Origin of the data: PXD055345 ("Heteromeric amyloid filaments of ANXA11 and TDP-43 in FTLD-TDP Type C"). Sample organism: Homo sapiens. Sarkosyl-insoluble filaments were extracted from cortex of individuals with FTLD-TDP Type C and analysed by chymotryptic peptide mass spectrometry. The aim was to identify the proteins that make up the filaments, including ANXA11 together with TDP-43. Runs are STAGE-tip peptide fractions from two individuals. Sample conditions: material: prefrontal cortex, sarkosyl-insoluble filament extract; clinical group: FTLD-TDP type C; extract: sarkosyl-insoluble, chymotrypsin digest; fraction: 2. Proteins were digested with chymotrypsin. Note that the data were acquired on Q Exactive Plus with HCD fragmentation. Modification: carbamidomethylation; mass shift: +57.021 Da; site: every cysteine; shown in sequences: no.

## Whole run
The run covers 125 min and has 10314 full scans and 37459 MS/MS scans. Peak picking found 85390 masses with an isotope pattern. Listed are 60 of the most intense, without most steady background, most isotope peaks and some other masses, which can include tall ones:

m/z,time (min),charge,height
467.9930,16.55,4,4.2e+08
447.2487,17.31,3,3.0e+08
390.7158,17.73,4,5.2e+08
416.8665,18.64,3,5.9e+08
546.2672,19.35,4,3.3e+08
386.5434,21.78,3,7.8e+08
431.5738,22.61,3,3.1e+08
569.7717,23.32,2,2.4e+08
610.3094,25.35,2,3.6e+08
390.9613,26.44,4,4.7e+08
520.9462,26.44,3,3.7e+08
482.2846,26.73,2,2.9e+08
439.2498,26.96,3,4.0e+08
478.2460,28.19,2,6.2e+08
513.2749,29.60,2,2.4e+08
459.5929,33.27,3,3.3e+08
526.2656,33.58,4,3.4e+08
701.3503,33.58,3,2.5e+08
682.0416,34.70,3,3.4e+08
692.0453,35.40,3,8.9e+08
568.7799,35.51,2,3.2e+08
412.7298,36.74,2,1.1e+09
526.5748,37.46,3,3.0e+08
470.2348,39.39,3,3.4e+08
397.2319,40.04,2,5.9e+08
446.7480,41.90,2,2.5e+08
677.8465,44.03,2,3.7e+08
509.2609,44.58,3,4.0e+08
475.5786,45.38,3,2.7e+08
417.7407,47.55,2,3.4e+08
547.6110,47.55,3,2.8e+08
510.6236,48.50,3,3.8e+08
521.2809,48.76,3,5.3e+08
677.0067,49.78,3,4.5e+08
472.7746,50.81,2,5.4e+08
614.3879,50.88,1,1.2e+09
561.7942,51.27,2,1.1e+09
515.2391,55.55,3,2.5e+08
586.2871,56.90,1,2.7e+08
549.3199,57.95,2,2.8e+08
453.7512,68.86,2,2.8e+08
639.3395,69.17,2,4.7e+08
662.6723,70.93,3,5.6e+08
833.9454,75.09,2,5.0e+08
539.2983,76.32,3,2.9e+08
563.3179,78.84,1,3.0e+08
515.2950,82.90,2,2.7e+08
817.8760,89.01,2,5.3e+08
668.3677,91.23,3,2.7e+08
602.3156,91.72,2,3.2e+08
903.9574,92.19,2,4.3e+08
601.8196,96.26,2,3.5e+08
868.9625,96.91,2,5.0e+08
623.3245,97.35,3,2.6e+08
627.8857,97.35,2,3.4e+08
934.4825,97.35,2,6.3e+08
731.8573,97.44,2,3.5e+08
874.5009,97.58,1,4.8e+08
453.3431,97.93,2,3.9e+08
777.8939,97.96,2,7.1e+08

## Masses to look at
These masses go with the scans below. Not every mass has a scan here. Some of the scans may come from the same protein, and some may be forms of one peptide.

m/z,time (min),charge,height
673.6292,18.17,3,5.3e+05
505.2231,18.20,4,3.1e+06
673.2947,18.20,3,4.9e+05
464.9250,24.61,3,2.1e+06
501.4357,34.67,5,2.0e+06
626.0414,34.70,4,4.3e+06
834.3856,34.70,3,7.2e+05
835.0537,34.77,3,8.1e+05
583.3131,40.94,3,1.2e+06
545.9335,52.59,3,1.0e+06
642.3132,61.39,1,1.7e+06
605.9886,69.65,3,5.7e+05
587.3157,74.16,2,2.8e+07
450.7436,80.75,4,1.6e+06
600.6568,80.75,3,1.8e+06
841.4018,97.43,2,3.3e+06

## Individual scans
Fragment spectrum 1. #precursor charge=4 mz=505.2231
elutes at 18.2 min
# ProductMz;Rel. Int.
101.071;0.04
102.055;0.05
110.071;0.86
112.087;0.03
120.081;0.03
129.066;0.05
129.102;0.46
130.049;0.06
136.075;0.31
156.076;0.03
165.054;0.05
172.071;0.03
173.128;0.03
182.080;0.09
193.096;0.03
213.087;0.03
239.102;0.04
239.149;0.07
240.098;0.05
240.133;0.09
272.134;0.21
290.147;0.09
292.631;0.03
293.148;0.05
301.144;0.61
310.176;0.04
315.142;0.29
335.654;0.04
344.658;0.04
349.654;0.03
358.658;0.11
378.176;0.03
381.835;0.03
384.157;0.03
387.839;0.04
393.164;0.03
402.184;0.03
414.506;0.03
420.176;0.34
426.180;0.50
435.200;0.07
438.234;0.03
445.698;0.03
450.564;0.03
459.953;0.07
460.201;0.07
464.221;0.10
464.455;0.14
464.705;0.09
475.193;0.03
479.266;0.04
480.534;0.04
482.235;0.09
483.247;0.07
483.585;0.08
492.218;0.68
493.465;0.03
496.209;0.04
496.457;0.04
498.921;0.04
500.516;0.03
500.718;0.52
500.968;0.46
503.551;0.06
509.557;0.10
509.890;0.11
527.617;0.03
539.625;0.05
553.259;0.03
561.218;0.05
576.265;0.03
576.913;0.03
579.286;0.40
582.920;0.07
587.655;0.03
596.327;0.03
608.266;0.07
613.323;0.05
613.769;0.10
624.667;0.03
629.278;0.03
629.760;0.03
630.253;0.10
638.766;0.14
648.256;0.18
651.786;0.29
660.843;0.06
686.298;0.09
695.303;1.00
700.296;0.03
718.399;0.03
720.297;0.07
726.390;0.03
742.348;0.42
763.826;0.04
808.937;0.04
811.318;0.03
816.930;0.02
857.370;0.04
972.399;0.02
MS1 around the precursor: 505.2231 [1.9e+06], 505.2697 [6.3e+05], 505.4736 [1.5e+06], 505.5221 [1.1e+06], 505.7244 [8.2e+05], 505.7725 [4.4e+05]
Ion assignments:
- 110.07: immonium H
- 112.09: immonium R-17
- 136.08: immonium Y
- 182.08: y1
- 239.10: y2
- 272.13: b2
- 290.15: y5^2
- 315.14: b5^2
- 349.65: b6-18^2
- 358.66: b6^2
- 378.18: y3-17
- 387.84: b10^3
- 426.18: b11^3
- 435.20: b3
- 464.22: y4-18
- 475.19: b4-17
- 480.53: b12^3
- 482.24: y4
- 492.22: b4
- 500.72: parent-18^4
- 500.97: parent-17^4
- 509.56: y13^3
- 509.89: y13^3 M+1
- 579.29: y5
- 582.92: y15^3
- 608.27: y10^2
- 629.28: b5
- 629.76: b11-18^2
- 630.25: b11-17^2
- 638.77: b11^2
- 651.79: y11^2
- 686.30: y12-18^2
- 695.30: y12^2
- 720.30: b12^2
- 742.35: y6
- 763.83: y13^2
- 857.37: y7
- 972.40: y8
Shortlist:
1) RDYGHSSSRDDYPSRGY | 0.99
Source protein: RNA-binding motif protein, X chromosome (RBMX, P38159) (or a close relative)

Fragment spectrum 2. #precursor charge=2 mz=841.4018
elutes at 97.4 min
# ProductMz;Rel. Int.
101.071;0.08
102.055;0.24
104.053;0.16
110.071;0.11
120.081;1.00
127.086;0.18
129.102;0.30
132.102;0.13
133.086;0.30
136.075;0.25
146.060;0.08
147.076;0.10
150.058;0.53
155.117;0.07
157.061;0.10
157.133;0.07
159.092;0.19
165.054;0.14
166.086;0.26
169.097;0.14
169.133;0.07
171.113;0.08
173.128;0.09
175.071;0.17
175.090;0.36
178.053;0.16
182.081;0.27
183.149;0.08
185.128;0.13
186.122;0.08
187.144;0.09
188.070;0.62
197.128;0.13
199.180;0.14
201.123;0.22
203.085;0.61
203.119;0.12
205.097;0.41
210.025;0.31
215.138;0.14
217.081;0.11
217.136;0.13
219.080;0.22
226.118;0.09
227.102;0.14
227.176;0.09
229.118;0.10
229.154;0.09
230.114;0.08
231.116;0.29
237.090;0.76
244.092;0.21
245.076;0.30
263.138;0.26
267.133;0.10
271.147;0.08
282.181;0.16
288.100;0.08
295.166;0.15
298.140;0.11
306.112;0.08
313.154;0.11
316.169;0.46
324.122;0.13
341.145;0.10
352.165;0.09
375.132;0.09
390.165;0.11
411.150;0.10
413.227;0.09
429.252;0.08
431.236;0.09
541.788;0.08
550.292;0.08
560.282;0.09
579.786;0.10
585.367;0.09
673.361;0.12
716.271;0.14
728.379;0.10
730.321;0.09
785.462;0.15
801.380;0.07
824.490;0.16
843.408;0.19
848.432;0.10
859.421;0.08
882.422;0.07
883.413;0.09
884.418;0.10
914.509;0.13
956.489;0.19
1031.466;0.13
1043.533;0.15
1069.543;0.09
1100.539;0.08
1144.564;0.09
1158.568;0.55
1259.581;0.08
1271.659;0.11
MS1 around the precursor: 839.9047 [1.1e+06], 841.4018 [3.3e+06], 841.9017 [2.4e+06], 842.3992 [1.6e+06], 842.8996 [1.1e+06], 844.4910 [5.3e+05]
Ion assignments:
- 102.06: immonium E
- 104.05: immonium M
- 150.06: y1
- 175.09: a2
- 203.09: b2
- 219.08: y2-18
- 237.09: y2
- 306.11: y3-18
- 316.17: b3
- 324.12: y3
- 411.15: y4
- 429.25: b4
- 579.79: b10^2
- 785.46: b7
- 914.51: b8
- 1043.53: b9
- 1158.57: b10
- 1271.66: b11
Shortlist:
1) AMIIDKLEEDISSSM | 0.99
Source protein: Poly(rC)-binding protein 2 (PCBP2, Q15366)

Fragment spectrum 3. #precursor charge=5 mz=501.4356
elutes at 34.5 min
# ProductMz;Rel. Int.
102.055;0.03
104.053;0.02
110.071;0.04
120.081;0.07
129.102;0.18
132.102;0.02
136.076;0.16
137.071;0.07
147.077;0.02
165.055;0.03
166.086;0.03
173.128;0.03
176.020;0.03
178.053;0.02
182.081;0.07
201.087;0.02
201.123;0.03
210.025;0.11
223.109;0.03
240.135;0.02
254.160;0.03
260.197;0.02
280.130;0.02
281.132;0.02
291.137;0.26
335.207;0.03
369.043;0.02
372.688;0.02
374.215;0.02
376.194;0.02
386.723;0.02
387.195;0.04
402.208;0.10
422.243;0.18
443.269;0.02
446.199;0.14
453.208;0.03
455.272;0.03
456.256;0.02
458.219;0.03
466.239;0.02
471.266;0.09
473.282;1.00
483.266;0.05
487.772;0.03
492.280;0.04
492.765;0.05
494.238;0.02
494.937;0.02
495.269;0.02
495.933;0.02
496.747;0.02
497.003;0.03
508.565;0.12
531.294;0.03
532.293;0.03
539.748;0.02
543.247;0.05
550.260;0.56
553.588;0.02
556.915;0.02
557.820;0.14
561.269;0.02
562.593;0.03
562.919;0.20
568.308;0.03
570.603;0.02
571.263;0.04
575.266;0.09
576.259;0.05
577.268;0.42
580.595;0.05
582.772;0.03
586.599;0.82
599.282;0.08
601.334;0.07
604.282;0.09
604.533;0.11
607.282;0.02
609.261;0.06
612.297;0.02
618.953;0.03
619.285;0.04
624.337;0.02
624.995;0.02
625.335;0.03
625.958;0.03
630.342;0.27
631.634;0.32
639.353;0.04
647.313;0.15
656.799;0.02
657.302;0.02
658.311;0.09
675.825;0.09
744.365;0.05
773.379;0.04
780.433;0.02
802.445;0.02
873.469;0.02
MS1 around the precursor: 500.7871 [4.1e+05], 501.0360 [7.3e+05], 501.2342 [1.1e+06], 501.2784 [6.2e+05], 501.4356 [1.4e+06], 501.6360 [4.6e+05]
Ion assignments:
- 136.08: immonium Y
- 147.08: a2
- 182.08: y1
- 372.69: y6^2
- 446.20: b4
- 453.21: y3
- 466.24: int PPRD
- 508.57: b13^3
- 543.25: int PSSRD
- 550.26: y4
- 562.92: b14^3
- 576.26: b10^2
- 586.60: b15^3
- 599.28: y15^3
- 609.26: b5
- 618.95: b16^3
- 619.29: b16^3 M+1
- 631.63: y16^3
- 647.31: y5
- 675.83: y11^2
- 744.37: y6
Shortlist:
1) SSRDYPSSRDTRDYAPPPRDY selected as M+2 | 0.99
Source protein: RNA-binding motif protein, X chromosome (RBMX, P38159) (or a close relative)

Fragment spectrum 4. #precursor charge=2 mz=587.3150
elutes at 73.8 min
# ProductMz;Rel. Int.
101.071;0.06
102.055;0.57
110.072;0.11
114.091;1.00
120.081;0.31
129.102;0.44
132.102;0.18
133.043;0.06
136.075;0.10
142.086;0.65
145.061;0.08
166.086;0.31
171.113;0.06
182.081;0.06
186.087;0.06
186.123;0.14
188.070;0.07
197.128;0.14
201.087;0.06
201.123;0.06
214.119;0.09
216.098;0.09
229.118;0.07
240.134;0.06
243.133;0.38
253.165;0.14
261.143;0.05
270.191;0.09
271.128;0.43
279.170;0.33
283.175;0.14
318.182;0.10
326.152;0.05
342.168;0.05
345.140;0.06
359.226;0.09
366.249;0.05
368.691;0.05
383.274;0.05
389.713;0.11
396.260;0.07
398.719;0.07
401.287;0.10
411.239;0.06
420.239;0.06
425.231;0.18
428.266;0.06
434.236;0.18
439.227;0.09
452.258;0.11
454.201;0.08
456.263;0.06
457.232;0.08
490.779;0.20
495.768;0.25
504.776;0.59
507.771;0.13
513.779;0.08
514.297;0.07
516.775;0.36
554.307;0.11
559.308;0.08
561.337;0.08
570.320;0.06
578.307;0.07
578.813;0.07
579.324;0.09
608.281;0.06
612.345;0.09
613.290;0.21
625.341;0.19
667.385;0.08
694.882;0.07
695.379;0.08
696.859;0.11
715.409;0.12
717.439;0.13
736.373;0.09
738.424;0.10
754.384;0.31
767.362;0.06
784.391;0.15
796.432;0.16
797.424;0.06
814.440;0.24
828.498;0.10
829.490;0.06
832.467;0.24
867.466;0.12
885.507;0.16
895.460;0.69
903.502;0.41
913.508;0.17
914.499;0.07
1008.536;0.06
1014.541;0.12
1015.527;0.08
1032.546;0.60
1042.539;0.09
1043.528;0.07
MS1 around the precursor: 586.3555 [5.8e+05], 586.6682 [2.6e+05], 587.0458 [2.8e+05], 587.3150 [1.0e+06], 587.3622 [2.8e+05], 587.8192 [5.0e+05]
Ion assignments:
- 102.06: immonium E
- 114.09: a1
- 120.08: immonium F
- 142.09: b1
- 166.09: y1
- 186.12: int GK
- 201.09: int EA
- 243.13: a2
- 271.13: b2
- 279.17: y2
- 283.18: int PGK
- 342.17: b3
- 359.23: y6^2
- 396.26: int PGKL
- 439.23: b8-18^2
- 452.26: y8^2
- 495.77: b9-18^2
- 504.78: b9^2
- 507.77: y9-18^2
- 516.78: y9^2
- 561.34: y5
- 578.31: parent-18^2
- 578.81: parent-18^2 M+1
- 613.29: b5
- 717.44: y6
- 767.36: b7
- 832.47: y7
- 867.47: a8
- 895.46: b8
- 903.50: y8
- 1008.54: b9
- 1014.54: y9-18
- 1015.53: y9-17
- 1032.55: y9
Shortlist:
1) (+42.01)-VEADRPGKLF | 0.99
Source protein: RNA-binding motif protein, X chromosome (RBMX, P38159) (or a close relative)

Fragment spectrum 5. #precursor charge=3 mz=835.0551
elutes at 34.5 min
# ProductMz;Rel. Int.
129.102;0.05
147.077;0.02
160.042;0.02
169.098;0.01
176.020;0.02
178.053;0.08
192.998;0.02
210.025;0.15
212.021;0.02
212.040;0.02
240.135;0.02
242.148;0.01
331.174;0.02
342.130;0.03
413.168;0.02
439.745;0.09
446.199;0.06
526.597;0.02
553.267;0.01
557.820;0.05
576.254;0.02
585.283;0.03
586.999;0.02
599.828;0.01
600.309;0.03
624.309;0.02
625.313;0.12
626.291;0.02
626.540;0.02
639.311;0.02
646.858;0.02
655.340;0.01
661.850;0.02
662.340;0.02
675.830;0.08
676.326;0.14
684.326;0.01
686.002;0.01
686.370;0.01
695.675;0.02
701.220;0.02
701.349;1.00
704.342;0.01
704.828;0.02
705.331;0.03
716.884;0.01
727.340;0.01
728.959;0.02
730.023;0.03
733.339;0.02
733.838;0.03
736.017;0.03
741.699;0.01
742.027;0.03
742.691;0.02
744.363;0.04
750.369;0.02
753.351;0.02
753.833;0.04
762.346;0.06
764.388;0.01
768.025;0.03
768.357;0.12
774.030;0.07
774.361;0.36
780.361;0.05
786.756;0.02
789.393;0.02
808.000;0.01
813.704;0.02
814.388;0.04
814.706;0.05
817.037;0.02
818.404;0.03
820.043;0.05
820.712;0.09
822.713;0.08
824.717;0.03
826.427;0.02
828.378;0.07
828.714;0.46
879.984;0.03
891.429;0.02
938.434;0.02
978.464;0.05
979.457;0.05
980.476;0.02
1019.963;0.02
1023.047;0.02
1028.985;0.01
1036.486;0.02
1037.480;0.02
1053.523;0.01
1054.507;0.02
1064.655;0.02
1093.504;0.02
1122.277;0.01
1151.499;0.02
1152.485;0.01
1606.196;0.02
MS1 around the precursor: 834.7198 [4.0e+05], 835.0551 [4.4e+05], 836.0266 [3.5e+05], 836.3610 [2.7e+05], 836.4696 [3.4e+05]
Ion assignments:
- 147.08: a2
- 331.17: b3
- 446.20: b4
- 576.25: b10^2
- 625.31: y10^2
- 675.83: y11^2
- 676.33: y11^2 M+1
- 704.83: b12^2
- 705.33: b12^2 M+1
- 727.34: y6-17
- 733.34: y12^2
- 733.84: y12^2 M+1
- 744.36: y6
- 753.35: b13-18^2
- 753.83: b13-17^2
- 762.35: b13^2
- 828.38: parent-18^3
- 828.71: parent-17^3
- 938.43: y16-17^2
- 978.46: y8
- 1019.96: y17-17^2
- 1036.49: b9
- 1037.48: b9 M+1
- 1093.50: y9
- 1151.50: b10
Shortlist:
1) SSRDYPSSRDTRDYAPPPRDY selected as M+2 | 0.90
Source protein: RNA-binding motif protein, X chromosome (RBMX, P38159) (or a close relative)

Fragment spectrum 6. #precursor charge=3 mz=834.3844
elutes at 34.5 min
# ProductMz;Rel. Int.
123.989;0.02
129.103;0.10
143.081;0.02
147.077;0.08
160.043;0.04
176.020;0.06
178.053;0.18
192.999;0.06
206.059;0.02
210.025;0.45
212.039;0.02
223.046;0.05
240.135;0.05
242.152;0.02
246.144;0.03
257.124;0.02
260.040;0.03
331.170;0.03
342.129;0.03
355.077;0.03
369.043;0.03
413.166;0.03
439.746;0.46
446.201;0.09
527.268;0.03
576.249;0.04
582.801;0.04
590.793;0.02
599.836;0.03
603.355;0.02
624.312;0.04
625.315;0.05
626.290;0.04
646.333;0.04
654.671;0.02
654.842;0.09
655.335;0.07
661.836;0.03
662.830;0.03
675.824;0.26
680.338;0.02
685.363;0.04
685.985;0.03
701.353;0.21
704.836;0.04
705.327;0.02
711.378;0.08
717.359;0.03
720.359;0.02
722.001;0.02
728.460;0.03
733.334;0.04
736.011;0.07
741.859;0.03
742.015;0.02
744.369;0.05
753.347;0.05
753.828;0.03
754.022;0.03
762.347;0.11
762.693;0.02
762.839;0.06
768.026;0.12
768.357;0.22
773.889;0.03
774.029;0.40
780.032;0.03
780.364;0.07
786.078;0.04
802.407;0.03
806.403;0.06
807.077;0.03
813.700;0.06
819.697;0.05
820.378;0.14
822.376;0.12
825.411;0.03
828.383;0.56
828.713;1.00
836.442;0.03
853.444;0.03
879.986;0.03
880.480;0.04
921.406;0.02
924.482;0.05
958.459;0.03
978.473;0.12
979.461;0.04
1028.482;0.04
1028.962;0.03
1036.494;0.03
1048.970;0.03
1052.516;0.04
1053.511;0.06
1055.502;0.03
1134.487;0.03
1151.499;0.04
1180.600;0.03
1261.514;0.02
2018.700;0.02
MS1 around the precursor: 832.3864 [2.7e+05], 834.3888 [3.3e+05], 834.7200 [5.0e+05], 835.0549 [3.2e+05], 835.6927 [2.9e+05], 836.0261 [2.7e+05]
Ion assignments:
- 147.08: a2
- 331.17: b3
- 446.20: b4
- 576.25: b10^2
- 675.82: y11^2
- 704.84: b12^2
- 733.33: y12^2
- 744.37: y6
- 753.35: b13-18^2
- 753.83: b13-17^2
- 762.35: b13^2
- 828.38: parent-18^3
- 828.71: parent-17^3
- 978.47: y8
- 1028.48: y17^2
- 1036.49: b9
- 1134.49: b10-17
- 1151.50: b10
Shortlist:
1) SSRDYPSSRDTRDYAPPPRDY | 0.90
Source protein: RNA-binding motif protein, X chromosome (RBMX, P38159) (or a close relative)

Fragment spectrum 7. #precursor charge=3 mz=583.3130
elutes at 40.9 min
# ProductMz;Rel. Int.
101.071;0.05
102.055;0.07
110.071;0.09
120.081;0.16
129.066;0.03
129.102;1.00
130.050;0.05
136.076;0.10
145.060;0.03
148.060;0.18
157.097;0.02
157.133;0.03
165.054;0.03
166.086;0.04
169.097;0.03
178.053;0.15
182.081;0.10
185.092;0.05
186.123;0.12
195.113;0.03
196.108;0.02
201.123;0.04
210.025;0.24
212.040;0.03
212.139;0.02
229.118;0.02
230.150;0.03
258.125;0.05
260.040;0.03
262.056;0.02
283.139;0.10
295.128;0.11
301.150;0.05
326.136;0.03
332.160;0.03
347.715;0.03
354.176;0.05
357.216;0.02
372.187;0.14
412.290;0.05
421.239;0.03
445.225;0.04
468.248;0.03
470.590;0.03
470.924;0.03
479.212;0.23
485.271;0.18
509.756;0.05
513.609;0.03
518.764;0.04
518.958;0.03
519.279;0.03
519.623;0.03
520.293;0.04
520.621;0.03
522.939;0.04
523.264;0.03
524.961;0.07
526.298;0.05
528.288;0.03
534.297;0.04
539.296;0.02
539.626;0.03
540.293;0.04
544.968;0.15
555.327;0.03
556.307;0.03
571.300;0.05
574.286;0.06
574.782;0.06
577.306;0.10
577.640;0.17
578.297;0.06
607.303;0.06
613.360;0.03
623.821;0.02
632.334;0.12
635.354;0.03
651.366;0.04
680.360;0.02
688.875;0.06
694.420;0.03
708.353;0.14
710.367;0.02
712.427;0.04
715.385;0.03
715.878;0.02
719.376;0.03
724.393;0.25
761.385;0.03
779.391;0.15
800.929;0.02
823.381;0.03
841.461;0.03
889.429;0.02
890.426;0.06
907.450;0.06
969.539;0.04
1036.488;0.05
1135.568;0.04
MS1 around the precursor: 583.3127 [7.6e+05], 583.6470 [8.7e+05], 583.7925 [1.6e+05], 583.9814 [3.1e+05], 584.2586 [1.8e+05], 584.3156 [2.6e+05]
Ion assignments:
- 101.07: immonium Q
- 102.06: immonium E
- 120.08: immonium F
- 130.05: y1-18
- 145.06: a2
- 148.06: y1
- 157.10: int PS-28
- 185.09: int PS
- 186.12: int GK
- 201.12: int VE-28
- 212.14: int TK-18
- 229.12: int VE
- 230.15: int TK
- 283.14: b3-18
- 295.13: y2
- 301.15: b3
- 332.16: int PSF
- 347.72: b7-18^2
- 354.18: b4-18
- 372.19: b4
- 412.29: int AIKV
- 421.24: b8^2
- 445.23: y8-18^2
- 468.25: b5-17
- 479.21: y4
- 485.27: b5
- 544.97: y15^3
- 577.31: parent-18^3
- 577.64: parent-17^3
- 607.30: y5
- 613.36: b6
- 623.82: y11-17^2
- 632.33: y11^2
- 635.35: b12^2
- 680.36: y12-17^2
- 688.88: y12^2
- 694.42: b7-18
- 708.35: y6
- 712.43: b7
- 715.39: y13-18^2
- 715.88: y13-17^2
- 724.39: y13^2
- 761.39: y7-18
- 779.39: y7
- 800.93: b15^2
- 889.43: y8-18
- 890.43: y8-17
- 907.45: y8
- 969.54: b9
- 1036.49: y9
- 1135.57: y10
Shortlist:
1) DGKAIKVEQATKPSFE | 0.99
Source protein: RNA-binding motif protein, X chromosome (RBMX, P38159) (or a close relative)

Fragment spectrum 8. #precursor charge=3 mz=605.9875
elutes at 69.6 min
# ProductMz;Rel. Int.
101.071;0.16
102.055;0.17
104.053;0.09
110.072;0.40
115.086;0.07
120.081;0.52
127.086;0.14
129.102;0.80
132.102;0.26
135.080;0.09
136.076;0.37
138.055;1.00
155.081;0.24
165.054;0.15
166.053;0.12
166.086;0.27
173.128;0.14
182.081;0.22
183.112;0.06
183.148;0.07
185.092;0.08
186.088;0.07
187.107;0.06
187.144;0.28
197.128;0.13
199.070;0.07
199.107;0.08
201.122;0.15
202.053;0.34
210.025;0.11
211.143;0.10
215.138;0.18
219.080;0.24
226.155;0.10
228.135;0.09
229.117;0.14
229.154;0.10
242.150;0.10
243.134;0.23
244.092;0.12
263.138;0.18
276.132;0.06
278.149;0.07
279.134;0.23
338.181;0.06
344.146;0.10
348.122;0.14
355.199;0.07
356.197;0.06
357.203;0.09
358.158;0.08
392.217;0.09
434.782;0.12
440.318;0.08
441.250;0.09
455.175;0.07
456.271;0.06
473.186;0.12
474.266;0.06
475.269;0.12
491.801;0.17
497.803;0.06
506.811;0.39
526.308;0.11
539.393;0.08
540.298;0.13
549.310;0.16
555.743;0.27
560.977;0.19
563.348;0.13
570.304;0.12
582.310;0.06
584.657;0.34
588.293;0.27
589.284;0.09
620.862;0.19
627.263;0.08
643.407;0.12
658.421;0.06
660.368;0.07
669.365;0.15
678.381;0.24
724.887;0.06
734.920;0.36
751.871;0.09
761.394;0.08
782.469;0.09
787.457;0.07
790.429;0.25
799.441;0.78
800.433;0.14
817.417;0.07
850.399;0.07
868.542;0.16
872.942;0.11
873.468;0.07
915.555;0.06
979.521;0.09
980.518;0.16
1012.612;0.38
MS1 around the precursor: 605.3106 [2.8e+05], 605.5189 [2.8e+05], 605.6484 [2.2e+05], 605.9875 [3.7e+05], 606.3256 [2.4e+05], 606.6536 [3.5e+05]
Ion assignments:
- 102.06: immonium E
- 104.05: immonium M
- 132.10: y1
- 155.08: b2-64
- 219.08: b2
- 243.13: y2-18
- 344.15: int LDD
- 348.12: b3
- 355.20: int PKE
- 358.16: int ELD
- 473.19: int ELDD
- 497.80: y8-18^2
- 506.81: y8^2
- 563.35: y9^2
- 582.31: y14^3
- 584.66: parent-64^3
- 620.86: y10^2
- 627.26: b6-64
- 658.42: y5
- 669.37: y11-18^2
- 678.38: y11^2
- 734.92: y12^2
- 787.46: y6
- 790.43: y13-18^2
- 799.44: y13^2
- 915.56: y7
- 1012.61: y8
Shortlist:
1) AM(+15.99)ELDDLPKERLKEL | 0.99
Source protein: Mitogen-activated protein kinase 3 (MAPK3, P27361)

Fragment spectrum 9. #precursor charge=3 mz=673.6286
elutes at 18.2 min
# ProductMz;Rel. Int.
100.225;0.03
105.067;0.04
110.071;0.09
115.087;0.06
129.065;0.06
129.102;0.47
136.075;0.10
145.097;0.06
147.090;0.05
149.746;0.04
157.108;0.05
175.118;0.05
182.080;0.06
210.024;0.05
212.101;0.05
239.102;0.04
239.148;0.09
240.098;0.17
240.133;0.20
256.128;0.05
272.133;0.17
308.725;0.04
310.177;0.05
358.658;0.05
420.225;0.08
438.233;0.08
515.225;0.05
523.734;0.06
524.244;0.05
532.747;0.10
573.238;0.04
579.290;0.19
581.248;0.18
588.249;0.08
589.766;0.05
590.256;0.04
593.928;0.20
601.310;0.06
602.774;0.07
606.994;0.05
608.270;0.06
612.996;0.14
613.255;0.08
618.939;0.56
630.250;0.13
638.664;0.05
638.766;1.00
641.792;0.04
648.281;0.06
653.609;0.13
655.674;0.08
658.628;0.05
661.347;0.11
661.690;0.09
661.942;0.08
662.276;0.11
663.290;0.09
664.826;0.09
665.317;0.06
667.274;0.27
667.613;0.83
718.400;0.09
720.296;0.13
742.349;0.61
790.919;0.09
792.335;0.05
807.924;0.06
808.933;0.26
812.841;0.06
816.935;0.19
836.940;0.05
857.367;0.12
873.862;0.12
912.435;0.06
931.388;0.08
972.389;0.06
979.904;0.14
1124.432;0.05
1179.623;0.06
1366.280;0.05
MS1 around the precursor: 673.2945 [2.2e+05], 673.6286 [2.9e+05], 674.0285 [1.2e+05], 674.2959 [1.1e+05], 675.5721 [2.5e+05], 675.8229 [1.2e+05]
Ion assignments:
- 110.07: immonium H
- 136.08: immonium Y
- 182.08: y1
- 239.10: y2
- 272.13: b2
- 358.66: b6^2
- 515.23: b9-17^2
- 523.73: b9^2
- 579.29: y5
- 581.25: b10^2
- 608.27: y10^2
- 630.25: b11-17^2
- 638.77: b11^2
- 667.61: parent-17^3
- 720.30: b12^2
- 742.35: y6
- 792.34: y14^2
- 857.37: y7
- 873.86: y15^2
- 931.39: y16^2
- 972.39: y8
Shortlist:
1) RDYGHSSSRDDYPSRGY selected as M+1 | 0.99
Source protein: RNA-binding motif protein, X chromosome (RBMX, P38159) (or a close relative)

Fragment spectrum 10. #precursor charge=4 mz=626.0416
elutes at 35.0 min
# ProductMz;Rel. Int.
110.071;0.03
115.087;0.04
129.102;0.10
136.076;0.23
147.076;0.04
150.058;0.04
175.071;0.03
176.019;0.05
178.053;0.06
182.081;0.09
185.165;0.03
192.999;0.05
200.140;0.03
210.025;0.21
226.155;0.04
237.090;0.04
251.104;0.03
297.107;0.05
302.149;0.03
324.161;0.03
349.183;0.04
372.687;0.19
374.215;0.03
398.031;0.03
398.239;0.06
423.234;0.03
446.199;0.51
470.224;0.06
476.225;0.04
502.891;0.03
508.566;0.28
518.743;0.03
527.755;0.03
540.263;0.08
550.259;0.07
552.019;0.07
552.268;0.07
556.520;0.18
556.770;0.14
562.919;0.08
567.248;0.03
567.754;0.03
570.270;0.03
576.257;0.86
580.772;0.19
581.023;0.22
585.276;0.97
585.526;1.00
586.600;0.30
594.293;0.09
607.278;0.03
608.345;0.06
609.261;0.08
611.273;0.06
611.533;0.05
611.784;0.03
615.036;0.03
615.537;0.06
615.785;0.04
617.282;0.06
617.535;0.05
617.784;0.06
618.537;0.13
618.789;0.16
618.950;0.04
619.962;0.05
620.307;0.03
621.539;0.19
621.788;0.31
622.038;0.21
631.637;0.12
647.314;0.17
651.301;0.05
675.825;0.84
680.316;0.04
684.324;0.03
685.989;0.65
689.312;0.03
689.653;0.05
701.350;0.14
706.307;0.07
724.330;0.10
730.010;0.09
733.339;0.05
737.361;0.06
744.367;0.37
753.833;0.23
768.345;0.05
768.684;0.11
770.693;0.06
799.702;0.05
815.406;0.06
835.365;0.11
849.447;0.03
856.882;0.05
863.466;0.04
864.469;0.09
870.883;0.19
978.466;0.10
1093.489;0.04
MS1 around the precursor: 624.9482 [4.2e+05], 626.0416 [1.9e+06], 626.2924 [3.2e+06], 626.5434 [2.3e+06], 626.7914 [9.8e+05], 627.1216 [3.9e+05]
Same neutral mass as scan 6, at another charge. Shared peaks include that scan's b4, b10^2, y6, y8, y11^2 and y12^2.
Ion assignments:
- 136.08: immonium Y
- 147.08: a2
- 175.07: b2
- 182.08: y1
- 297.11: y2
- 324.16: y5^2
- 372.69: y6^2
- 446.20: b4
- 470.22: b12^3
- 508.57: b13^3
- 518.74: b9^2
- 550.26: y4
- 562.92: b14^3
- 567.25: b10-18^2
- 567.75: b10-18^2 M+1
- 570.27: y14^3
- 576.26: b10^2
- 586.60: b15^3
- 609.26: b5
- 618.95: b16^3
- 621.54: parent-18^4
- 621.79: parent-17^4
- 622.04: parent-17^4 M+1
- 631.64: y16^3
- 647.31: y5
- 651.30: b17^3
- 675.83: y11^2
- 685.99: y17^3
- 724.33: y18^3
- 733.34: y12^2
- 744.37: y6
- 753.83: b13-17^2
- 815.41: y7
- 835.37: b14-17^2
- 870.88: b15-17^2
- 978.47: y8
- 1093.49: y9
Shortlist:
1) SSRDYPSSRDTRDYAPPPRDY | 0.99
Source protein: RNA-binding motif protein, X chromosome (RBMX, P38159) (or a close relative)

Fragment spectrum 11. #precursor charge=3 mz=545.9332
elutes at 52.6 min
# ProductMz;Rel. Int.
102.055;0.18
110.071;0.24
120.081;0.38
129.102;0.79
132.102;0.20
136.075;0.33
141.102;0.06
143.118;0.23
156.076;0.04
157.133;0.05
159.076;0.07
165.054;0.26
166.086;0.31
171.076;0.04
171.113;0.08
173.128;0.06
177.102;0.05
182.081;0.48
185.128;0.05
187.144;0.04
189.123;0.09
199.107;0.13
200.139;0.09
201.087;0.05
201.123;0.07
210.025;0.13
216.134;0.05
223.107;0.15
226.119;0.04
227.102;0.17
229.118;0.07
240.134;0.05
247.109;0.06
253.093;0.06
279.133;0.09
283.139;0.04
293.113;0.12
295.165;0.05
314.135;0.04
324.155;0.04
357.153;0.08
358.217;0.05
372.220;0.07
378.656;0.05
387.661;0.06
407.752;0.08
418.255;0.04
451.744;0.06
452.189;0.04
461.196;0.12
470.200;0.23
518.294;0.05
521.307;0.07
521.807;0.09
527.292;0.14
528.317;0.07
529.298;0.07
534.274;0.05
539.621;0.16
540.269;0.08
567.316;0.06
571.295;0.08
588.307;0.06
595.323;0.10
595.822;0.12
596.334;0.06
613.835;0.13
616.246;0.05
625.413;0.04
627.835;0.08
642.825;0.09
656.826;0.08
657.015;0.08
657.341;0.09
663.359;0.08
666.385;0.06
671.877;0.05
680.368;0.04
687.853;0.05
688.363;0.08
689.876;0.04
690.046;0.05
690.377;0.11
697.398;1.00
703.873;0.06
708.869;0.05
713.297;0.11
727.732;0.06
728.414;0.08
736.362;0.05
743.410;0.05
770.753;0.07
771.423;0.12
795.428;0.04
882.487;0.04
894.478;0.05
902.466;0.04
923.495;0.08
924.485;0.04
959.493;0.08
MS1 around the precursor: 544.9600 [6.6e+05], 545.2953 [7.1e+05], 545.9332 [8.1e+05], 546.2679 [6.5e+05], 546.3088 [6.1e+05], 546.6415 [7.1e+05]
Ion assignments:
- 102.06: immonium E
- 110.07: immonium H
- 120.08: immonium F
- 143.12: a2
- 166.09: y1
- 171.11: b2
- 223.11: y2
- 324.16: y3
- 357.15: y6^2
- 461.20: y8-18^2
- 470.20: y8^2
- 616.25: int PEHDH
- 656.83: b12^2
- 680.37: b7-17
- 697.40: b7
- 713.30: y6
- 923.50: b9
Shortlist:
1) GLARIADPEHDHTGF | 0.90
Source protein: Mitogen-activated protein kinase 3 (MAPK3, P27361)

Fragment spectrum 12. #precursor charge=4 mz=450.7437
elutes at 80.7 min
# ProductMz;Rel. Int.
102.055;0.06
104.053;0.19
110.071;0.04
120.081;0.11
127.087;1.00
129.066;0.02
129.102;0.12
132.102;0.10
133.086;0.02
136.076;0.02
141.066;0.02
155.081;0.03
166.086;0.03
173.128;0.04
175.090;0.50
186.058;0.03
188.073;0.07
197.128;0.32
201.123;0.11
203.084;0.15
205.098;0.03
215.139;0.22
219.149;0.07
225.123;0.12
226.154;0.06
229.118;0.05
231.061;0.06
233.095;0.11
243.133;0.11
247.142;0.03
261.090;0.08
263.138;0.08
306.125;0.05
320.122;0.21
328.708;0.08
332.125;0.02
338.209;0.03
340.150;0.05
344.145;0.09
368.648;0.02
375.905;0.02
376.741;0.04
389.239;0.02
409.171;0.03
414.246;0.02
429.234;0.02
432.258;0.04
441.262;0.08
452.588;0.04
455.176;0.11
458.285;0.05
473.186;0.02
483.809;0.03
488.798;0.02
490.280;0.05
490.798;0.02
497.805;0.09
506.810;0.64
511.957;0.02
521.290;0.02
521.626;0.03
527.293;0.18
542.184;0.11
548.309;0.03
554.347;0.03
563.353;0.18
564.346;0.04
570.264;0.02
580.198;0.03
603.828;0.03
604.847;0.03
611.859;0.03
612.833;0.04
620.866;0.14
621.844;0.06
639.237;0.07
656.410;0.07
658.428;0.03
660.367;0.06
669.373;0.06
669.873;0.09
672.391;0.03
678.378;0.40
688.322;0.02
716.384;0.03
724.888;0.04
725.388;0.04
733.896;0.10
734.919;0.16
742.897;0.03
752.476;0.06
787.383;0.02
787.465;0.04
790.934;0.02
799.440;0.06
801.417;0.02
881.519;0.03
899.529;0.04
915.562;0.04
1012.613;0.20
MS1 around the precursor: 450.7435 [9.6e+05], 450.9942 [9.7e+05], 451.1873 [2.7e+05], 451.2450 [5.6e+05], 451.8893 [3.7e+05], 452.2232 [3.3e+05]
Against scan 8, this peptide measures about 15.99 Da lighter. Shared peaks include scan 8's y7, y8, y8^2, y9^2, y10^2, y11^2, y12^2 and y13^2. Moved by the same mass: scan 8's b2 to 203.08, b3 to 332.13.
Ion assignments:
- 102.06: immonium E
- 104.05: immonium M
- 132.10: y1
- 175.09: a2
- 201.12: int LD-28
- 203.08: b2
- 226.15: int PK
- 229.12: int LD
- 231.06: int DD
- 233.10: int ME-28
- 243.13: y2-18
- 261.09: int ME
- 332.13: b3
- 338.21: y8^3
- 344.15: int LDD
- 375.91: y9^3
- 389.24: y3
- 414.25: y10^3
- 452.59: y11^3
- 458.29: y7^2
- 473.19: int ELDD
- 490.28: y12^3
- 497.81: y8-18^2
- 506.81: y8^2
- 554.35: y9-18^2
- 563.35: y9^2
- 611.86: y10-18^2
- 620.87: y10^2
- 658.43: y5
- 669.37: y11-18^2
- 669.87: y11-18^2 M+1
- 678.38: y11^2
- 734.92: y12^2
- 752.48: int PKERLK
- 787.47: y6
- 790.93: y13-17^2
- 799.44: y13^2
- 915.56: y7
- 1012.61: y8
Shortlist:
1) AMELDDLPKERLKEL | 0.99
Source protein: Mitogen-activated protein kinase 3 (MAPK3, P27361)

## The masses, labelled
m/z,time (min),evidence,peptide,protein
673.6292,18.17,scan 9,RDYGHSSSRDDYPSRGY selected as M+1,RBMX (or a close relative)
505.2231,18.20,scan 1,RDYGHSSSRDDYPSRGY,RBMX (or a close relative)
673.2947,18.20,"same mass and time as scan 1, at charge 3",RDYGHSSSRDDYPSRGY,RBMX (or a close relative)
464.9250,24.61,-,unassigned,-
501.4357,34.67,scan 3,SSRDYPSSRDTRDYAPPPRDY selected as M+2,RBMX (or a close relative)
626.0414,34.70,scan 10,SSRDYPSSRDTRDYAPPPRDY,RBMX (or a close relative)
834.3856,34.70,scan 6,SSRDYPSSRDTRDYAPPPRDY,RBMX (or a close relative)
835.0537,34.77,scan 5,SSRDYPSSRDTRDYAPPPRDY selected as M+2,RBMX (or a close relative)
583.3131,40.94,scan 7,DGKAIKVEQATKPSFE,RBMX (or a close relative)
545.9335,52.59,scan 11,GLARIADPEHDHTGF,MAPK3
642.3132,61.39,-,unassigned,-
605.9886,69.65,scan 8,AM(+15.99)ELDDLPKERLKEL,MAPK3
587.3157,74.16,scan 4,(+42.01)-VEADRPGKLF,RBMX (or a close relative)
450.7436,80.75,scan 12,AMELDDLPKERLKEL,MAPK3
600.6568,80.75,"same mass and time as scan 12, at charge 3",AMELDDLPKERLKEL,MAPK3
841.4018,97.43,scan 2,AMIIDKLEEDISSSM,PCBP2

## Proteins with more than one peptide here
- Scans 1, 3, 4, 5, 6, 7, 9 and 10: 4 peptides of RNA-binding motif protein, X chromosome (RBMX, P38159). These scans cover residues 2-11, 75-90, 221-241 and 244-260 of its 391 residues. Each could also come from a close relative.
- Scans 8, 11 and 12: 2 peptides of Mitogen-activated protein kinase 3 (MAPK3, P27361). These scans cover residues 186-200 and 349-363 of its 379 residues.